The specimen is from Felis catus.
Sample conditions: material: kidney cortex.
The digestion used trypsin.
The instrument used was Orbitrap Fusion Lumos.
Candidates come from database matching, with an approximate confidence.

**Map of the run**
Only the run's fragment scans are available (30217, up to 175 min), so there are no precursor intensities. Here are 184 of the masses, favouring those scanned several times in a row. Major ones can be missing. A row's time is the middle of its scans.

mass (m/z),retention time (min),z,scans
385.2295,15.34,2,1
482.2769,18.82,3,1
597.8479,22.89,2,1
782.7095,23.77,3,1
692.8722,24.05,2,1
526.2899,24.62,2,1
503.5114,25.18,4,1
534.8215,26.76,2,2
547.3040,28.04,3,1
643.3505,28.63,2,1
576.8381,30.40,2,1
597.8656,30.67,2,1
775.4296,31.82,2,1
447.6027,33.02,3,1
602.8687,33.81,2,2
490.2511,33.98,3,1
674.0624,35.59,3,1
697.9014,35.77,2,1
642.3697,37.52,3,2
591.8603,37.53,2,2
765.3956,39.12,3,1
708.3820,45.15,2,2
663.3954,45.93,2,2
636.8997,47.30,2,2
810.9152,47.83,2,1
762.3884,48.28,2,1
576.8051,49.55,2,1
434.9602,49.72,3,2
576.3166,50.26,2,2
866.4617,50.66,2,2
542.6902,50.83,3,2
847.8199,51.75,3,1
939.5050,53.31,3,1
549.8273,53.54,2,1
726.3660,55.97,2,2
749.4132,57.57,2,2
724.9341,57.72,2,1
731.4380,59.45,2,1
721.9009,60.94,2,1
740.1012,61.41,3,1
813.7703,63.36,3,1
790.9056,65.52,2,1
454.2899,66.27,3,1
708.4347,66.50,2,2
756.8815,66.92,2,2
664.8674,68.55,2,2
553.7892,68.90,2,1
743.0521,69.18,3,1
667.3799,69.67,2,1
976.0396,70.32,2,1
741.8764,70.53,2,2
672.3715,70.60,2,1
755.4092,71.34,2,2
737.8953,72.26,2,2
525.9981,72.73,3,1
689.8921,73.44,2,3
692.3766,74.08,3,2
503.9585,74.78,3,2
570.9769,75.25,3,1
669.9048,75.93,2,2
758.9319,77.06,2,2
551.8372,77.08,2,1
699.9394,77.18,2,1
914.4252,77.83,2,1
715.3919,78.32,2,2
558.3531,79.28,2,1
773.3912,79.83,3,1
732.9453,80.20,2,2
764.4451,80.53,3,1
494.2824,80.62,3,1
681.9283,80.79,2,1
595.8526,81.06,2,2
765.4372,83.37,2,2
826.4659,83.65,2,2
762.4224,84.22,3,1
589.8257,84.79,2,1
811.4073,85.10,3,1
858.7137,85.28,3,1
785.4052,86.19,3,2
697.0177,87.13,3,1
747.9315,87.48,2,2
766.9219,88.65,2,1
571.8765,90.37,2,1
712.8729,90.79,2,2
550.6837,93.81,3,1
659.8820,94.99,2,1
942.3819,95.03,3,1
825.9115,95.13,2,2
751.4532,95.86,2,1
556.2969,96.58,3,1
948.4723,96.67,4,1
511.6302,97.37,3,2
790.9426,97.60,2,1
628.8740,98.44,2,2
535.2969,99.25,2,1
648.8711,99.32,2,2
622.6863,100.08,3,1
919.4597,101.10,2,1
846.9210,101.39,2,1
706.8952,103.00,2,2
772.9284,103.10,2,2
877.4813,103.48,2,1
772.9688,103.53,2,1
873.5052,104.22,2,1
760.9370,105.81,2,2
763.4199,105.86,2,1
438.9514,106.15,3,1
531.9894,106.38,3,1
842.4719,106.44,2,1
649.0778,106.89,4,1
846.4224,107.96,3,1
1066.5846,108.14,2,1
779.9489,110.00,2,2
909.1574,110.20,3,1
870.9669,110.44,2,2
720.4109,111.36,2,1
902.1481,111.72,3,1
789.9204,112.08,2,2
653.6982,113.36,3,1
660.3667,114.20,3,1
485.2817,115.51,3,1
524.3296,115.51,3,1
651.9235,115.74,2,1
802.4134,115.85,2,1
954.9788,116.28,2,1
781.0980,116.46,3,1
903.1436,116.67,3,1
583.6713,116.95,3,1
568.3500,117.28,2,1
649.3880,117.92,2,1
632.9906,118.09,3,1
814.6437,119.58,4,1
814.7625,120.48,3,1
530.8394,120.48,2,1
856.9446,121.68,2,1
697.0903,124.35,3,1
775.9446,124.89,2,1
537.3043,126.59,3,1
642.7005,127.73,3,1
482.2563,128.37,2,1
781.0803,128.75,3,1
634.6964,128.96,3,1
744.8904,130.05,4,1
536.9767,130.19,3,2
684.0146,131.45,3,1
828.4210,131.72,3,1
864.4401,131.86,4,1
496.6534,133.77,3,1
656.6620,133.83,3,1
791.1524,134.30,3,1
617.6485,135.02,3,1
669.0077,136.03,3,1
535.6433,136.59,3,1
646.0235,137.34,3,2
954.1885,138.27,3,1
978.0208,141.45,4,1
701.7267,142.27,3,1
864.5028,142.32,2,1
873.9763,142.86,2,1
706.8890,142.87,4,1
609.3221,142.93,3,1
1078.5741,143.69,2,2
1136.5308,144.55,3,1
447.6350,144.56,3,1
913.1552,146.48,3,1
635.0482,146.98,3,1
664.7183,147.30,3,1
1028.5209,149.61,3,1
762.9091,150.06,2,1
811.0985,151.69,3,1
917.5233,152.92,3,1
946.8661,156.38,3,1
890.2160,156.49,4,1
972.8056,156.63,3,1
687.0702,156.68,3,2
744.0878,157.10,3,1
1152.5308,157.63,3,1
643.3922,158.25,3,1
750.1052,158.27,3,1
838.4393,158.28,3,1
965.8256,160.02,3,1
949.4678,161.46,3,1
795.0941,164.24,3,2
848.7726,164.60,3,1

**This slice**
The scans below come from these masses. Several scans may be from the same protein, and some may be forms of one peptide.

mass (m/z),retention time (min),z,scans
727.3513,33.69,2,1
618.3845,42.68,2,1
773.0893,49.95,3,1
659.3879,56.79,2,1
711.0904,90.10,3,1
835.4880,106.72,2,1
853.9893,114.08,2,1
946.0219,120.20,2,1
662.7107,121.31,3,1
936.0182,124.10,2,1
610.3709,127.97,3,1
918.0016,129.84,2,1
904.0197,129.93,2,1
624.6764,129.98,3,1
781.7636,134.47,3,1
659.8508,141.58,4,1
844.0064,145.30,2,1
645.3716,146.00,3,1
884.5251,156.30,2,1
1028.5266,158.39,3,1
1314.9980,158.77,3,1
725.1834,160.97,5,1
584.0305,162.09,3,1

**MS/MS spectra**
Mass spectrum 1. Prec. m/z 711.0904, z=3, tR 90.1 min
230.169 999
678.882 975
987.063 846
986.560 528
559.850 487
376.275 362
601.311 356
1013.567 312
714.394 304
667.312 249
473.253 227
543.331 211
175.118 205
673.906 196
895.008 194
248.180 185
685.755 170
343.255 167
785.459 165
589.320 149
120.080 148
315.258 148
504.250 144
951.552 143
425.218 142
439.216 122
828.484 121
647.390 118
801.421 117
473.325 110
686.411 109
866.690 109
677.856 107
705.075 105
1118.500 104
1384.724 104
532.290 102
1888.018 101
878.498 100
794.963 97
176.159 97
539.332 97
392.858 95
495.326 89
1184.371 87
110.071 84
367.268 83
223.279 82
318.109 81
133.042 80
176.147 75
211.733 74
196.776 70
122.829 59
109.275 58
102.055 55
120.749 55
Assignments:
- 230.169: intact tag
- 559.850: y5²⁺
- 376.275: y1
- 1013.567: b7
- 543.331: b3
- 673.906: y7²⁺
- 895.008: y11²⁺
- 343.255: b1
- 785.459: b5
- 315.258: a1
- 705.075: parent-H2O³⁺
- 878.498: b11²⁺
- 794.963: y9²⁺
- 495.326: y4²⁺
- 367.268: y2²⁺
- 102.055: imm. E
Proposed peptide: (tmt)-LAELELDEQQK(tmt)K(tmt)
Est. probability: 99%
Other candidates: none in contention

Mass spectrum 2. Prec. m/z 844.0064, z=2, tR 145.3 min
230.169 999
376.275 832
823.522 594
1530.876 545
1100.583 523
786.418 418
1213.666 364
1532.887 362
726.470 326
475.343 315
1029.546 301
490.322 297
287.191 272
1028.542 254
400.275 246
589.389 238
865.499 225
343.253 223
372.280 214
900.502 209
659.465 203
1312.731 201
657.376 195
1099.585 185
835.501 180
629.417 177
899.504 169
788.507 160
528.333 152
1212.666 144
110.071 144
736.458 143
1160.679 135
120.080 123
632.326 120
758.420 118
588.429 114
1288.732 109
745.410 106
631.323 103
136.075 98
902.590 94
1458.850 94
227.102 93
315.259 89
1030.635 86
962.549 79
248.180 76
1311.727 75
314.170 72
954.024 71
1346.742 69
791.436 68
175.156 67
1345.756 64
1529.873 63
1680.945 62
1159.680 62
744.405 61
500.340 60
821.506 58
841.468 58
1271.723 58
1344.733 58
Assignments:
- 230.169: intact tag
- 376.275: y1
- 786.418: b5
- 475.343: y2
- 1029.546: b7 isotope
- 287.191: b1
- 1028.542: b7
- 400.275: b2
- 372.280: a2
- 659.465: y4
- 657.376: b4
- 1099.585: b8
- 899.504: b6
- 788.507: y5
- 528.333: b3
- 1212.666: b9
- 758.420: a5
- 588.429: y3
- 1030.635: y7
- 1311.727: b10
- 314.170: int(IEA)
- 1159.680: y8
- 500.340: a3
Proposed peptide: (tmt)-GIQEEIEALVK(tmt)
Est. probability: 99%
Other candidates: none in contention

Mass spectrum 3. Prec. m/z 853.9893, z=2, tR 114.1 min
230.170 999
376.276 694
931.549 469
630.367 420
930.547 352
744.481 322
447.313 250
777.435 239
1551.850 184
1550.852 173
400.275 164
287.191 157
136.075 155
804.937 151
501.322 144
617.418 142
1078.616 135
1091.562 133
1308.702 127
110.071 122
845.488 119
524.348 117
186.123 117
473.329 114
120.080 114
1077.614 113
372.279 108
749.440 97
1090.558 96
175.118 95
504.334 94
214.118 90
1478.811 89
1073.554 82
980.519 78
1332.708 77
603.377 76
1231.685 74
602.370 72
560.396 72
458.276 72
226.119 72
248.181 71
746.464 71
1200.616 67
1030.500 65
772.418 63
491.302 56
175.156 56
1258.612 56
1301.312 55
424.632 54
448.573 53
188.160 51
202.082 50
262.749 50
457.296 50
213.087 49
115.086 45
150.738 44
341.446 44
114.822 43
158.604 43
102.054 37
Assignments:
- 230.170: intact tag
- 376.276: y1
- 630.367: b4
- 930.547: y6
- 777.435: b5
- 400.275: b2
- 287.191: b1
- 501.322: b3
- 617.418: y3
- 1078.616: y7 isotope
- 473.329: a3
- 120.080: imm. F
- 1077.614: y7
- 372.279: a2
- 749.440: a5
- 1090.558: b8
- 504.334: y2
- 602.370: a4
- 746.464: y4
- 102.054: imm. E
Proposed peptide: (tmt)-GLTEFPSELQK(tmt)
Est. probability: 99%
Other candidates: none in contention

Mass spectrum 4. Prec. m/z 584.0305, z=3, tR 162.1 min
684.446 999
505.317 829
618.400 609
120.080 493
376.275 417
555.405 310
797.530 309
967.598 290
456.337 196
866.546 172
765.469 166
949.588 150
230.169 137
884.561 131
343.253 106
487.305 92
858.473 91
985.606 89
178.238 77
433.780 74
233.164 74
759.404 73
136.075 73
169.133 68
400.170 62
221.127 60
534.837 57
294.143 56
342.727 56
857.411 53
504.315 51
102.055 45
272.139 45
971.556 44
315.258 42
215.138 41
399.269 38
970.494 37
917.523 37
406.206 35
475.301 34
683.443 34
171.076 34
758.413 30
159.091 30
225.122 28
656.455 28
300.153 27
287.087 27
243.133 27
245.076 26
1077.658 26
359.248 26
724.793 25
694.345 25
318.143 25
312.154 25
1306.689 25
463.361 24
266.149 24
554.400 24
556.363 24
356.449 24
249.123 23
Assignments:
- 684.446: b4
- 505.317: y2
- 618.400: y3
- 120.080: imm. F
- 376.275: y1
- 555.405: b3
- 797.530: b5
- 967.598: b7-H2O
- 456.337: b2
- 866.546: b6-H2O
- 765.469: y4
- 230.169: intact tag
- 884.561: b6
- 343.253: b1
- 487.305: y2-H2O
- 985.606: b7
- 221.127: int(TF-CO)
- 102.055: imm. E
- 315.258: a1
- 215.138: int(EL-CO)
- 225.122: int(EL-H2O)
- 656.455: a4
- 243.133: int(EL)
- 359.248: y1-NH3
- 249.123: int(TF)
Proposed peptide: (tmt)-ILVELSTFLEK(tmt)
Est. probability: 99%
Other candidates: none in contention

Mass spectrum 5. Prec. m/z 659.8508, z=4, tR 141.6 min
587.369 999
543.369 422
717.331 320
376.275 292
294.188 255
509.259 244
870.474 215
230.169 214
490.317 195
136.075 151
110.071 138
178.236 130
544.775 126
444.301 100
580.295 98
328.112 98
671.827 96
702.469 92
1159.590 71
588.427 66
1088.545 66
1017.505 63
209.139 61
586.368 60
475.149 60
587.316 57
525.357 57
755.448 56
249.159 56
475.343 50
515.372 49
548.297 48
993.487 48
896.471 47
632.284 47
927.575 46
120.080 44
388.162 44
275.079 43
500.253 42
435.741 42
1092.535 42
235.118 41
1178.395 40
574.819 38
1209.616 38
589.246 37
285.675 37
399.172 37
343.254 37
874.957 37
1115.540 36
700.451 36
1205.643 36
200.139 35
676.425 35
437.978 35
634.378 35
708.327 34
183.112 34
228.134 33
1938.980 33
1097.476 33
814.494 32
Assignments:
- 587.369: y3
- 543.369: b3
- 376.275: y1
- 294.188: y3²⁺
- 870.474: b6
- 230.169: intact tag
- 490.317: y2
- 136.075: imm. Y
- 444.301: b2
- 328.112: int(PDD)
- 1159.590: b9
- 1088.545: b8
- 1017.505: b7
- 475.149: int(PDDM(ox))
- 525.357: b3-H2O
- 755.448: b5
- 515.372: a3
- 927.575: y6
- 388.162: int(NC(cam)I)
- 275.079: int(NC(cam))
- 285.675: y3-NH3²⁺
- 343.254: b1
- 700.451: y4
- 200.139: int(LN-CO)
- 228.134: int(LN)
- 814.494: y5
Proposed peptide: (tmt)-LTVPDDM(ox)AANC(cam)IYLNIPNK(tmt)
Est. probability: 99%
Other candidates: none in contention

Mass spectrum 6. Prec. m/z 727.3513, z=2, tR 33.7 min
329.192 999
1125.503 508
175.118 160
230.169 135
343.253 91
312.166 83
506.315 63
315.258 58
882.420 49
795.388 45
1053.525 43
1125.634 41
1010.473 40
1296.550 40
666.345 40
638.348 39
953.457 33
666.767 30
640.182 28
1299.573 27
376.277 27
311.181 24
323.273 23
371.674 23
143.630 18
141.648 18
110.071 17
Assignments:
- 329.192: y3
- 1125.503: b8
- 175.118: y1
- 230.169: intact tag
- 343.253: b1
- 312.166: y3-NH3
- 506.315: b2
- 315.258: a1
- 882.420: b5
- 795.388: b4
- 1010.473: b7
- 666.345: b3
- 638.348: a3
- 953.457: b6
- 311.181: y3-H2O
Proposed peptide: (tmt)-LYC(cam)ESAGDPGR
Est. probability: 99%
Other candidates: none in contention

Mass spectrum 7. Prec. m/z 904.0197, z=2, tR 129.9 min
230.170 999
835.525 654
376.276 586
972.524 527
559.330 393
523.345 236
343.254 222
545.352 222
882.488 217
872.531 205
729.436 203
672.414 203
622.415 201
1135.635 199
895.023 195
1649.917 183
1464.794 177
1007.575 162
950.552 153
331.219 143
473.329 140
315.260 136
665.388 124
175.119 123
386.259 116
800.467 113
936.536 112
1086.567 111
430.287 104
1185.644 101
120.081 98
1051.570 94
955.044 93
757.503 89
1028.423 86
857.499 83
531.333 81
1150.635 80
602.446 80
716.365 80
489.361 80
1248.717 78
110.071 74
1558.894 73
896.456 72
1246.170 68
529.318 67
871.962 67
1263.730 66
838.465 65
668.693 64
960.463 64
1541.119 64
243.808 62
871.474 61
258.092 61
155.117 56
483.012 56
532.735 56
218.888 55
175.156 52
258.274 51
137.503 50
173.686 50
Assignments:
- 230.170: intact tag
- 835.525: y6
- 376.276: y1
- 972.524: b8
- 559.330: b3
- 523.345: y2
- 343.254: b1
- 729.436: b5
- 672.414: b4
- 622.415: y3
- 1135.635: y10
- 895.023: parent-H2O²⁺
- 1464.794: y13
- 1007.575: y8
- 950.552: y7
- 315.260: a1
- 800.467: b6
- 1086.567: b10
- 430.287: b2
- 1185.644: b11
- 120.081: imm. F
- 857.499: b7
- 531.333: a3
- 1248.717: y11
Proposed peptide: (tmt)-ISELGAGN(deam)GGVVFK(tmt)
Est. probability: 99%
Other candidates: none in contention

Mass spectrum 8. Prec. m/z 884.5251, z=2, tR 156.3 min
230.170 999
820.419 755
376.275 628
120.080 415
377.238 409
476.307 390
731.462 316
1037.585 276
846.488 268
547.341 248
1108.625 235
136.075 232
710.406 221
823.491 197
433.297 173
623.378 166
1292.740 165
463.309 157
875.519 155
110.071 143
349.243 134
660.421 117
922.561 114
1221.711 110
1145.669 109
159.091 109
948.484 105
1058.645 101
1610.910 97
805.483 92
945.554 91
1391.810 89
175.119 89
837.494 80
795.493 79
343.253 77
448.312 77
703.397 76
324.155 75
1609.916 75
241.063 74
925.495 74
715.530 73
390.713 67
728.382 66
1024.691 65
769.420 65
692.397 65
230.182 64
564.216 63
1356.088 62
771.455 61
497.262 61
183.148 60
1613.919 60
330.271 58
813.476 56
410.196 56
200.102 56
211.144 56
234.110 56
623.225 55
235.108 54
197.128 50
Assignments:
- 230.170: intact tag
- 376.275: y1
- 120.080: imm. F
- 377.238: b1
- 476.307: b2
- 731.462: y5
- 1037.585: b7
- 846.488: y6
- 547.341: y3
- 1108.625: b8
- 710.406: b4
- 823.491: b5
- 433.297: y2
- 623.378: b3
- 1292.740: y10
- 875.519: parent-H2O²⁺
- 349.243: a1
- 660.421: y4
- 922.561: b6
- 1221.711: b9
- 1145.669: y9
- 1058.645: y8
- 805.483: b5-H2O
- 945.554: y7
- 1391.810: y11
- 795.493: a5
- 448.312: a2
- 692.397: b4-H2O
- 235.108: int(FS)
Proposed peptide: (tmt)-FVFSLVDAINGK(tmt)
Est. probability: 99%
Other candidates: none in contention

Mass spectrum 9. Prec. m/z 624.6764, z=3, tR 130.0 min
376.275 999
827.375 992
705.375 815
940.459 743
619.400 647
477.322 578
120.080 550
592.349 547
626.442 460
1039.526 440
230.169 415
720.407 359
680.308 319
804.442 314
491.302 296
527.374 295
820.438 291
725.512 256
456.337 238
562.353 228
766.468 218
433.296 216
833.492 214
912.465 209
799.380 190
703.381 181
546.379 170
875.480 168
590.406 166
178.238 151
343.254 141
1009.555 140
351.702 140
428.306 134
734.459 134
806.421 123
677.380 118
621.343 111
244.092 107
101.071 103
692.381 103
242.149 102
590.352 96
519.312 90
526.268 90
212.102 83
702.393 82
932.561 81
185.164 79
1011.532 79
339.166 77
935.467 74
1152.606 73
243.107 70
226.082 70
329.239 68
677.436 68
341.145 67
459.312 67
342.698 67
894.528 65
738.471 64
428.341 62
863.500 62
Assignments:
- 376.275: y1
- 827.375: b5
- 940.459: b6
- 120.080: imm. F
- 592.349: y3
- 1039.526: b7
- 230.169: intact tag
- 720.407: y4
- 680.308: b4
- 491.302: y2
- 833.492: y5
- 912.465: a6
- 799.380: a5
- 703.381: y4-NH3
- 351.702: y4-H2O²⁺
- 101.071: imm. Q
- 242.149: int(IQ)
- 702.393: y4-H2O
- 932.561: y6
- 1011.532: a7
- 1152.606: b8
Proposed peptide: (tmt)-YDN(deam)GFIVIQTDK(tmt)
Est. probability: 95%
Other candidates: none in contention

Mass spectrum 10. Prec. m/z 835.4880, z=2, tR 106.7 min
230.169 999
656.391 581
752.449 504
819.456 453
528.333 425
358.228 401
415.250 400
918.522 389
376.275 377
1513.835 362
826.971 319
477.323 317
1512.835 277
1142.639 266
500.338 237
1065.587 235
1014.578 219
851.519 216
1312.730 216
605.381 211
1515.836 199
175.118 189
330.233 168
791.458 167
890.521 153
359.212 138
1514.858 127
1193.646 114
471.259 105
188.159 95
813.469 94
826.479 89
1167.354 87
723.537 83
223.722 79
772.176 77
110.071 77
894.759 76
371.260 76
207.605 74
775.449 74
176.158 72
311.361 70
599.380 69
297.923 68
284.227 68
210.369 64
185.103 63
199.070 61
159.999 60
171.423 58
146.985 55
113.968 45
Assignments:
- 230.169: intact tag
- 656.391: b4
- 752.449: y4
- 819.456: b5
- 528.333: b3
- 358.228: b1
- 415.250: b2
- 918.522: b6
- 376.275: y1
- 826.971: parent-NH3²⁺
- 477.323: y2
- 1142.639: y7
- 500.338: a3
- 1065.587: b7
- 1014.578: y6
- 851.519: y5
- 605.381: y3
- 330.233: a1
- 791.458: a5
- 1193.646: b8
- 826.479: parent-H2O²⁺
Proposed peptide: (tmt)-QGIQYVFQTK(tmt)
Est. probability: 99%
Other candidates: none in contention

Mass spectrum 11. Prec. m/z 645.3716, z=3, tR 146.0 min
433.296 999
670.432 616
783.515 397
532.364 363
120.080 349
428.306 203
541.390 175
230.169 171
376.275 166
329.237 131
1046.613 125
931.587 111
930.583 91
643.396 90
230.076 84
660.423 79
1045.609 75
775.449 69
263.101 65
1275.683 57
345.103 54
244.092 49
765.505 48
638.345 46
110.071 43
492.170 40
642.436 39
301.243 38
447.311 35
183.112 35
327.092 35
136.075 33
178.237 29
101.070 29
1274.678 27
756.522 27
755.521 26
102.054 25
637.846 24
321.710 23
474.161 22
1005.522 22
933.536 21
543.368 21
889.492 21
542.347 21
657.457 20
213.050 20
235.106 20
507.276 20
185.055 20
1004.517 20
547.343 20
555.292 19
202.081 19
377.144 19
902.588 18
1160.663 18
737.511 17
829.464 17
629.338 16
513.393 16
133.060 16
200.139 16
Assignments:
- 433.296: y2
- 670.432: b4
- 783.515: b5
- 532.364: y3
- 120.080: imm. F
- 428.306: b2
- 541.390: b3
- 230.169: intact tag
- 376.275: y1
- 329.237: b1
- 930.583: b6
- 643.396: y4-NH3
- 230.076: int(DN)
- 660.423: y4
- 1045.609: b7
- 775.449: y5
- 263.101: int(FD)
- 345.103: int(DND)
- 244.092: int(DQ)
- 765.505: b5-H2O
- 492.170: int(FDND)
- 642.436: a4
- 301.243: a1
- 101.070: imm. Q
- 1274.678: b9
- 755.521: a5
- 102.054: imm. E
- 1005.522: y7 isotope
- 889.492: y6
- 235.106: int(FD-CO)
- 1004.517: y7
- 202.081: int(DN-CO)
- 377.144: int(FDN)
- 902.588: a6
- 513.393: a3
Proposed peptide: (tmt)-VVIELFDNDQVGK(tmt)
Est. probability: 99%
Other candidates: none in contention

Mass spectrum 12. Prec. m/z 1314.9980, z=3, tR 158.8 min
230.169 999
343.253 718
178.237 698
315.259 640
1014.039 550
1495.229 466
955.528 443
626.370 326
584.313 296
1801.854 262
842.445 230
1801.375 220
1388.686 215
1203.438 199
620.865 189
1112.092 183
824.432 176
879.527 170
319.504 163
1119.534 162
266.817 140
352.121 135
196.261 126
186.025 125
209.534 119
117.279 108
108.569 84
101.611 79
Assignments:
- 230.169: intact tag
- 343.253: b1
- 315.259: a1
- 955.528: b7
- 626.370: b4
- 584.313: y6
- 842.445: b6
- 824.432: b6-H2O
Proposed peptide: (tmt)-LPADESLPDC(cam)VFVEDVAVVC(cam)EETALITRPGAPSR via the M+1 peak
Est. probability: 35%
Other candidates: none in contention

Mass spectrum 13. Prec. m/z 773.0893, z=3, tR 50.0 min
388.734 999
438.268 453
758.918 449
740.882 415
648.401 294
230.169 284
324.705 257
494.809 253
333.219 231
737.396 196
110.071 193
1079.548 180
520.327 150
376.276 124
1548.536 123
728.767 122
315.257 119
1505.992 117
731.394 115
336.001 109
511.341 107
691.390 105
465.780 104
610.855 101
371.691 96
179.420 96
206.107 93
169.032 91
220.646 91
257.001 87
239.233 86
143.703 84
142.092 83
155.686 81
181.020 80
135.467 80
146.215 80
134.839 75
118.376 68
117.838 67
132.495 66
Assignments:
- 388.734: b5²⁺
- 438.268: b6²⁺
- 648.401: b4
- 230.169: intact tag
- 324.705: b4²⁺
- 494.809: b7²⁺
- 110.071: imm. H
- 1079.548: y9
- 520.327: y3
- 376.276: y1
- 315.257: a1
- 511.341: b3
- 610.855: b9-H2O²⁺
Proposed peptide: (tmt)-IPAHQVLYSTSGENASGK(tmt)
Est. probability: 90%
Other candidates: none in contention

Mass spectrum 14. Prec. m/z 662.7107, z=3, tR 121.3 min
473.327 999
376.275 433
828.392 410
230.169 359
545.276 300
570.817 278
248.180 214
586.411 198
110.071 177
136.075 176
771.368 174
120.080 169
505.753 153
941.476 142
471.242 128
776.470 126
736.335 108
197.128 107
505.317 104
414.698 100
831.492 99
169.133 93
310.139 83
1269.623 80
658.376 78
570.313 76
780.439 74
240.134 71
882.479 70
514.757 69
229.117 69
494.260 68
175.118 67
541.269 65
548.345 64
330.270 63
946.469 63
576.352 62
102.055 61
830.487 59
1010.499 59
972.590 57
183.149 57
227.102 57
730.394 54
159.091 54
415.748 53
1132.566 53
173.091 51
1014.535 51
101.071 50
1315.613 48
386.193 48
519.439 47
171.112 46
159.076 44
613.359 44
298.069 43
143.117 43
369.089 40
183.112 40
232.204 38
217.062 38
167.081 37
Assignments:
- 473.327: y2
- 376.275: y1
- 828.392: b6
- 230.169: intact tag
- 545.276: b3
- 586.411: y3
- 771.368: b5
- 941.476: b7
- 1269.623: b11-H2O
- 102.055: imm. E
- 1010.499: b8-H2O
Proposed peptide: (tmt)-DAEPEGLSASTLLPK(tmt)
Est. probability: 99%
Other candidates: none in contention

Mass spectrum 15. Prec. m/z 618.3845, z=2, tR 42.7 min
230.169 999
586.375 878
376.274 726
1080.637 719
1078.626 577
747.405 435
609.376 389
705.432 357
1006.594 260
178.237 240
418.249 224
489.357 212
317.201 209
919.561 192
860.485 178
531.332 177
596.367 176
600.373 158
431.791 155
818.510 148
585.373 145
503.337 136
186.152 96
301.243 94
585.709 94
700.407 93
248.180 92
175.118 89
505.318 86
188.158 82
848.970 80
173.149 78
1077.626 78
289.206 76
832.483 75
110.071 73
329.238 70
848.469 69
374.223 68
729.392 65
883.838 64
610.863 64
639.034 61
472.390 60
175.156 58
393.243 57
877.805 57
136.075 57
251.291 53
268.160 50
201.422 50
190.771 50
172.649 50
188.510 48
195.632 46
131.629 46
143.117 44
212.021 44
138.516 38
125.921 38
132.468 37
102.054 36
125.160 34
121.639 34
Assignments:
- 230.169: intact tag
- 376.274: y1
- 747.405: b5
- 609.376: parent-H2O²⁺
- 705.432: y4
- 418.249: b2
- 489.357: y2
- 317.201: b1
- 919.561: y6
- 860.485: b6
- 531.332: b3
- 818.510: y5
- 503.337: a3
- 289.206: a1
- 729.392: b5-H2O
- 102.054: imm. E
Proposed peptide: (tmt)-STISEIK(tmt)
Est. probability: 98%
Other candidates: none in contention

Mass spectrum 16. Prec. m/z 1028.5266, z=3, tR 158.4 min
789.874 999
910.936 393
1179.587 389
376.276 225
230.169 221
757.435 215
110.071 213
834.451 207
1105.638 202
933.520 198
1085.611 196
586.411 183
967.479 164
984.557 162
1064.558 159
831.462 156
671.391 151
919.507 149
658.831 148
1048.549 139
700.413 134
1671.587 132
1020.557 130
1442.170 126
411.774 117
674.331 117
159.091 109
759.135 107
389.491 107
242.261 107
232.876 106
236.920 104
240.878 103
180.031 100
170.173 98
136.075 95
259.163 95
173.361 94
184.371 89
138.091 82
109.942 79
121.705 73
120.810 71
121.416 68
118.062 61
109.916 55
Assignments:
- 789.874: b11²⁺
- 910.936: b13²⁺
- 1179.587: b8
- 376.276: y1
- 230.169: intact tag
- 757.435: y6-CH4SO
- 110.071: imm. H
- 834.451: b5
- 933.520: b6
- 1085.611: y10-CH4SO
- 967.479: b14²⁺
- 1064.558: b7
- 671.391: b4
- 658.831: b9²⁺
- 700.413: y5-CH4SO
- 136.075: imm. Y
Proposed peptide: (tmt)-DIVNYVMDHFDIEITGGLGPSM(ox)GK(tmt) via the M+1 peak
Est. probability: 85%
Other candidates: none in contention

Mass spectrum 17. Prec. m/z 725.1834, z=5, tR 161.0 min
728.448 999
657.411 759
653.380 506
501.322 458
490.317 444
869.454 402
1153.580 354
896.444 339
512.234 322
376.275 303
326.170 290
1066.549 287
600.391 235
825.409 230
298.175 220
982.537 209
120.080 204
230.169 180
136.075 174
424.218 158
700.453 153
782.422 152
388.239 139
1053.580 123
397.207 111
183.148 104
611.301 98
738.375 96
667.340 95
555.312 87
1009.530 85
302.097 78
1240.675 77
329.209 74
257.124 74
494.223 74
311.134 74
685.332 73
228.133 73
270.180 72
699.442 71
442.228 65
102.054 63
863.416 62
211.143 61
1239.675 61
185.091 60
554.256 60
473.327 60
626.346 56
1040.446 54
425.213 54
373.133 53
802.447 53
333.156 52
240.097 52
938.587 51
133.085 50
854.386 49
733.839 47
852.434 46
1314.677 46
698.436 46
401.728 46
Assignments:
- 728.448: b6
- 657.411: b5
- 653.380: y3
- 501.322: b3
- 490.317: y2
- 869.454: y5
- 512.234: int(PLDAD)
- 376.275: y1
- 326.170: int(PLD)
- 600.391: b4
- 982.537: y6
- 120.080: imm. F
- 230.169: intact tag
- 136.075: imm. Y
- 700.453: a6
- 782.422: y4
- 388.239: b2
- 1053.580: y7
- 397.207: int(APLD)
- 183.148: int(PL-CO)
- 611.301: int(PLDADV)
- 302.097: int(DAD)
- 1240.675: b11 isotope
- 257.124: int(QQ)
- 228.133: int(VQ)
- 270.180: int(LVG)
- 102.054: imm. E
- 211.143: int(PL)
- 1239.675: b11
- 473.327: a3
- 373.133: int(NEE)
- 333.156: int(NFA)
- 938.587: b8
- 852.434: y5-NH3
- 1314.677: y9
Proposed peptide: (tmt)-SALVGAPLDADVNEEGVQQALNFALSEYNK(tmt) via the M+1 peak
Est. probability: 98%
Other candidates: none in contention

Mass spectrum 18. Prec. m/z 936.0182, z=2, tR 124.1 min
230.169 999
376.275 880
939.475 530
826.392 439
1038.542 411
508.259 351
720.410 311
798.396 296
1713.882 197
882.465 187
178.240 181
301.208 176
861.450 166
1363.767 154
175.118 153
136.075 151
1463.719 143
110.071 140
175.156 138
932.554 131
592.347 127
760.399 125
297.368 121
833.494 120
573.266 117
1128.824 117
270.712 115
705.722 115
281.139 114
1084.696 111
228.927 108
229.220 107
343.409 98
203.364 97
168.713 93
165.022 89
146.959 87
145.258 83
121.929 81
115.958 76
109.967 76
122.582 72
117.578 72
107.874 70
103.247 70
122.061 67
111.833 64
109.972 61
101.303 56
Against scan 9, the neutral mass is about 0.99 Da lighter. Shared peaks include scan 9's y1, y3, y4, y5 and y6. Shifted by that mass: that scan's b5 to 826.392, b6 to 939.475, b7 to 1038.542.
Assignments:
- 230.169: intact tag
- 376.275: y1
- 939.475: b6
- 826.392: b5
- 1038.542: b7
- 508.259: b2
- 720.410: y4
- 798.396: a5
- 1363.767: y10
- 136.075: imm. Y
- 932.554: y6
- 592.347: y3
- 833.494: y5
Proposed peptide: (tmt)-YDNGFIVIQTDK(tmt)
Est. probability: 99%
Other candidates: none in contention

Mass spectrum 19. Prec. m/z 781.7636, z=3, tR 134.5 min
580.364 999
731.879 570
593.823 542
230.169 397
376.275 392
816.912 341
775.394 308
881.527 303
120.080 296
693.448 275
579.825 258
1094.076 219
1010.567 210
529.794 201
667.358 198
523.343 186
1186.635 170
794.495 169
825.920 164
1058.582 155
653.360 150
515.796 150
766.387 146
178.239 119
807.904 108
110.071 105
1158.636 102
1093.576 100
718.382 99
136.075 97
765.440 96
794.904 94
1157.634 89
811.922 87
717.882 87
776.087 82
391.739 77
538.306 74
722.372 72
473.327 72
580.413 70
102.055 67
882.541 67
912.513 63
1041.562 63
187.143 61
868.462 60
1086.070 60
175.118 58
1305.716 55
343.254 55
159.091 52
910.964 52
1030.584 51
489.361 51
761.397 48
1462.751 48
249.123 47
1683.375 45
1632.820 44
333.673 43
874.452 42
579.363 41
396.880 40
Assignments:
- 580.364: y3
- 731.879: b10²⁺
- 593.823: b8²⁺
- 230.169: intact tag
- 376.275: y1
- 816.912: b12-H2O²⁺
- 775.394: b11²⁺
- 881.527: y6
- 120.080: imm. F
- 693.448: y4
- 1010.567: y7
- 529.794: b7²⁺
- 667.358: b9²⁺
- 523.343: y2
- 1186.635: b8
- 794.495: y5
- 825.920: b12²⁺
- 1058.582: b7
- 766.387: b11-H2O²⁺
- 1158.636: y8 isotope
- 765.440: b5-NH3
- 1157.634: y8
- 776.087: parent-NH3³⁺
- 391.739: b5²⁺
- 102.055: imm. E
- 912.513: b6-NH3
- 1041.562: b7-NH3
- 343.254: b1
- 910.964: b14²⁺
- 1030.584: a7
- 1462.751: b10
- 1632.820: b12-H2O
Proposed peptide: (tmt)-IRPGEFEQFESTIGFK(tmt)
Est. probability: 99%
Other candidates: none in contention

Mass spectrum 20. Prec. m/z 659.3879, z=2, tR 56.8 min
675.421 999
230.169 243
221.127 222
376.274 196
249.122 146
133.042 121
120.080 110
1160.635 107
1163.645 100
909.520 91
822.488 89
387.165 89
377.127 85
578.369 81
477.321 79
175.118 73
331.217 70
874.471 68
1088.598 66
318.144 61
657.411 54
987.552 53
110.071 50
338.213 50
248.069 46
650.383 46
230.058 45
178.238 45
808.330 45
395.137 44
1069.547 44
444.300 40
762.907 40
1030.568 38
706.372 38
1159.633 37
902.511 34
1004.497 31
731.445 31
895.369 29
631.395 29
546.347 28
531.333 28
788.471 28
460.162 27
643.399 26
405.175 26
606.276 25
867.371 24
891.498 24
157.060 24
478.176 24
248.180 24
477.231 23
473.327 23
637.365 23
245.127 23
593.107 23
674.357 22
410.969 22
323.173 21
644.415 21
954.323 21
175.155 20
Assignments:
- 230.169: intact tag
- 175.118: y1
- 331.217: b1
- 874.471: y8
- 987.552: y9
- 650.383: parent-H2O²⁺
- 444.300: b2
- 1030.568: b8
- 902.511: b7
- 731.445: b5
- 531.333: b3
- 788.471: b6
- 674.357: y6
- 644.415: b4
Proposed peptide: (tmt)-TLSLSGNQLR
Est. probability: 90%
Other candidates: none in contention

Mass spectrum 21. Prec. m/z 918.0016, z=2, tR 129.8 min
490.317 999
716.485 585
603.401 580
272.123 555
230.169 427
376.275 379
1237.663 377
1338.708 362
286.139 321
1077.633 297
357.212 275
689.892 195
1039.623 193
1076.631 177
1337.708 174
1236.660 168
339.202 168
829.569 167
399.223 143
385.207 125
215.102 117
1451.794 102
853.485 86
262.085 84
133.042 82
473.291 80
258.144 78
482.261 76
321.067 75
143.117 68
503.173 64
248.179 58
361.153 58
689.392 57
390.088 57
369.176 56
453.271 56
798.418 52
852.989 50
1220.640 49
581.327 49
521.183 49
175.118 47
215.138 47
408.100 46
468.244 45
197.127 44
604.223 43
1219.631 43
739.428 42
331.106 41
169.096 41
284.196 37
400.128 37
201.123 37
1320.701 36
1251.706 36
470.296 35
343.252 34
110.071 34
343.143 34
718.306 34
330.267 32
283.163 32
Assignments:
- 490.317: y2
- 716.485: y4
- 603.401: y3
- 272.123: b3
- 230.169: intact tag
- 376.275: y1
- 286.139: int(DGL)
- 357.212: a4
- 1076.631: y7
- 1337.708: y9
- 1236.660: y8
- 829.569: y5
- 399.223: int(DGLL)
- 385.207: b4
- 215.102: b2
- 262.085: int(TC(cam))
- 133.042: imm. C(cam)
- 473.291: y2-NH3
- 321.067: int(C(cam)C(cam))
- 361.153: int(C(cam)SI)
- 390.088: int(C(cam)C(cam)S-H2O)
- 1220.640: y8-NH3 isotope
- 581.327: b6-H2O
- 521.183: int(C(cam)C(cam)SI)
- 215.138: int(LT)
- 408.100: int(C(cam)C(cam)S)
- 197.127: int(LT-H2O)
- 1219.631: y8-NH3
- 284.196: int(GLL)
- 201.123: int(SI)
- 343.143: int(C(cam)SI-H2O)
Proposed peptide: VDGLLTC(cam)C(cam)SILINK(tmt)
Est. probability: 99%
Other candidates: none in contention

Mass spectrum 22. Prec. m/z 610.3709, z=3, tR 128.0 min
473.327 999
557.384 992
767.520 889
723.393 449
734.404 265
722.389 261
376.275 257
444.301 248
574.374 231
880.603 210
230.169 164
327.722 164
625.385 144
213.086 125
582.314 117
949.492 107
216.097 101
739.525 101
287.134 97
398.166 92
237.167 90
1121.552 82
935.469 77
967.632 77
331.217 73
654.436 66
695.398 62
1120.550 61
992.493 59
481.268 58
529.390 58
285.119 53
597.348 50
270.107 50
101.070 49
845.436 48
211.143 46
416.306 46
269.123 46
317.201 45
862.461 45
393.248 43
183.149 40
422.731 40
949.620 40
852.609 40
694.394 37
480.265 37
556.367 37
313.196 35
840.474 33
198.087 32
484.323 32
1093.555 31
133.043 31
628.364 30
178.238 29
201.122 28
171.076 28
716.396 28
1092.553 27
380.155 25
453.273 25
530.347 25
Assignments:
- 473.327: y2
- 557.384: b3
- 767.520: b5
- 734.404: y4
- 376.275: y1
- 444.301: b2
- 574.374: y3
- 880.603: b6
- 230.169: intact tag
- 949.492: y6
- 216.097: int(SQ)
- 739.525: a5
- 237.167: y2²⁺
- 967.632: b7
- 331.217: b1
- 654.436: b4
- 529.390: a3
- 101.070: imm. Q
- 845.436: y5-NH3
- 211.143: int(IP)
- 416.306: a2
- 862.461: y5
- 183.149: int(IP-CO)
- 422.731: y5-H2O²⁺
- 949.620: b7-H2O
- 852.609: a6
- 556.367: y3-H2O
- 198.087: int(SQ-H2O)
- 133.043: imm. C(cam)
- 201.122: int(IS)
- 716.396: y4-H2O
Proposed peptide: (tmt)-TIIPLISQC(cam)TPK(tmt)
Est. probability: 99%
Other candidates: none in contention

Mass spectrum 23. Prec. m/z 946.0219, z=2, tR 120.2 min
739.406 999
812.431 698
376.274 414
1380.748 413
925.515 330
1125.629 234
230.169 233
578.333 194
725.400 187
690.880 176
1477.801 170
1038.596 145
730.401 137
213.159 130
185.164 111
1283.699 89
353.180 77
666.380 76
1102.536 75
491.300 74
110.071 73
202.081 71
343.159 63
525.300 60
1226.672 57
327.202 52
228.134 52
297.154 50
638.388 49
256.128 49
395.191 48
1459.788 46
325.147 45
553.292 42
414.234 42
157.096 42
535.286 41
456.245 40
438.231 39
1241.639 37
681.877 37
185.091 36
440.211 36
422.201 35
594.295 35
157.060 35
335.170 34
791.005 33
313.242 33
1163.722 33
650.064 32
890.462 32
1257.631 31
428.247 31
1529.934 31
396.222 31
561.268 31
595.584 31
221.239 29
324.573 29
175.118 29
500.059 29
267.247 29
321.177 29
Assignments:
- 739.406: y12²⁺
- 812.431: y5
- 376.274: y1
- 1380.748: y11
- 925.515: y6
- 1125.629: y8
- 230.169: intact tag
- 578.333: y3
- 725.400: y4
- 690.880: y11²⁺
- 1477.801: y12
- 1038.596: y7
- 730.401: y12-H2O²⁺
- 213.159: b2
- 185.164: a2
- 1283.699: y10
- 353.180: int(PPGT)
- 491.300: y2
- 202.081: int(NS)
- 343.159: int(PGTS)
- 1226.672: y9
- 327.202: b3
- 228.134: int(LN)
- 256.128: int(PGT)
- 1459.788: y12-H2O
- 553.292: int(PPGTSL)
- 414.234: b4
- 157.096: int(SP-CO)
- 456.245: int(PGTSL)
- 681.877: y11-H2O²⁺
- 185.091: int(SP)
- 440.211: int(PPGTS)
- 396.222: b4-H2O
Proposed peptide: VLNSPPGTSLISFSDK(tmt)
Est. probability: 99%
Other candidates: none in contention

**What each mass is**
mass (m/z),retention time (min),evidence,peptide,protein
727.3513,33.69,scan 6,(tmt)-LYC(cam)ESAGDPGR,IARS2
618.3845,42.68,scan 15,(tmt)-STISEIK(tmt),GLG1
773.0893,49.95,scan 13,(tmt)-IPAHQVLYSTSGENASGK(tmt),MYOF
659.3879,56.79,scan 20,(tmt)-TLSLSGNQLR,LRRC57
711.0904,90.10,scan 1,(tmt)-LAELELDEQQK(tmt)K(tmt),a variant or close relative of MAP2K1
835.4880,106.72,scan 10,(tmt)-QGIQYVFQTK(tmt),AGXT
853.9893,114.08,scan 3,(tmt)-GLTEFPSELQK(tmt),LRRC57
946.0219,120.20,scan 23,VLNSPPGTSLISFSDK(tmt),AGXT
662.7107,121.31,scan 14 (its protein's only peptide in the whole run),(tmt)-DAEPEGLSASTLLPK(tmt),RABAC1 (rests on one peptide)
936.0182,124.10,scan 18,(tmt)-YDNGFIVIQTDK(tmt),Anaphylatoxin-like domain-containing protein (A0ABI7X0R5)
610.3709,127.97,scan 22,(tmt)-TIIPLISQC(cam)TPK(tmt),MDH2
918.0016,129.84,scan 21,VDGLLTC(cam)C(cam)SILINK(tmt),DDAH1
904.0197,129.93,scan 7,(tmt)-ISELGAGN(deam)GGVVFK(tmt),MAP2K1
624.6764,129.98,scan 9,(tmt)-YDN(deam)GFIVIQTDK(tmt),Anaphylatoxin-like domain-containing protein (A0ABI7X0R5)
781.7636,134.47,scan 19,(tmt)-IRPGEFEQFESTIGFK(tmt),EPB41L3
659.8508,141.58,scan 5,(tmt)-LTVPDDM(ox)AANC(cam)IYLNIPNK(tmt),DDAH1
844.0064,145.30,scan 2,(tmt)-GIQEEIEALVK(tmt),DPYSL2
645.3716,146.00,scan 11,(tmt)-VVIELFDNDQVGK(tmt),MYOF
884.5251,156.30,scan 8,(tmt)-FVFSLVDAINGK(tmt),MDH2
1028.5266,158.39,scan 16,(tmt)-DIVNYVMDHFDIEITGGLGPSM(ox)GK(tmt) via the M+1 peak,AGXT
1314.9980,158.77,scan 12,(tmt)-LPADESLPDC(cam)VFVEDVAVVC(cam)EETALITRPGAPSR via the M+1 peak (only a guess),"DDAH1, if the peptide is right"
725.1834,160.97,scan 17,(tmt)-SALVGAPLDADVNEEGVQQALNFALSEYNK(tmt) via the M+1 peak,CST3
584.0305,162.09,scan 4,(tmt)-ILVELSTFLEK(tmt),MYOF

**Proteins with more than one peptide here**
- Scans 1 and 7: 2 peptides of Dual specificity mitogen-activated protein kinase kinase 1 (MAP2K1, A0ABI7XUF0) or of its close relatives.
- Scans 3 and 20: 2 peptides of Leucine rich repeat containing 57 (LRRC57, A0ABI7XS16). These scans cover residues 25-35 and 112-121 of its 239 residues.
- Scans 4, 11 and 13: 3 peptides of C2 domain-containing protein (MYOF, A0ABI7XJ63). These scans cover residues 537-547, 791-808 and 1211-1223 of its 2080 residues.
- Scans 5 and 21: 2 peptides of Dimethylargininase (DDAH1, A0ABI7YPM5). These scans cover residues 212-230 and 268-281 of its 374 residues. Scan 12 may belong here too.
- Scans 8 and 22: 2 peptides of Malate dehydrogenase, mitochondrial (MDH2, K0J107). These scans cover residues 204-215 and 258-269 of its 338 residues.
- Scans 10, 16 and 23: 3 peptides of Alanine--glyoxylate aminotransferase (AGXT, P41689). These scans cover residues 84-93, 232-247 and 356-379 of its 414 residues.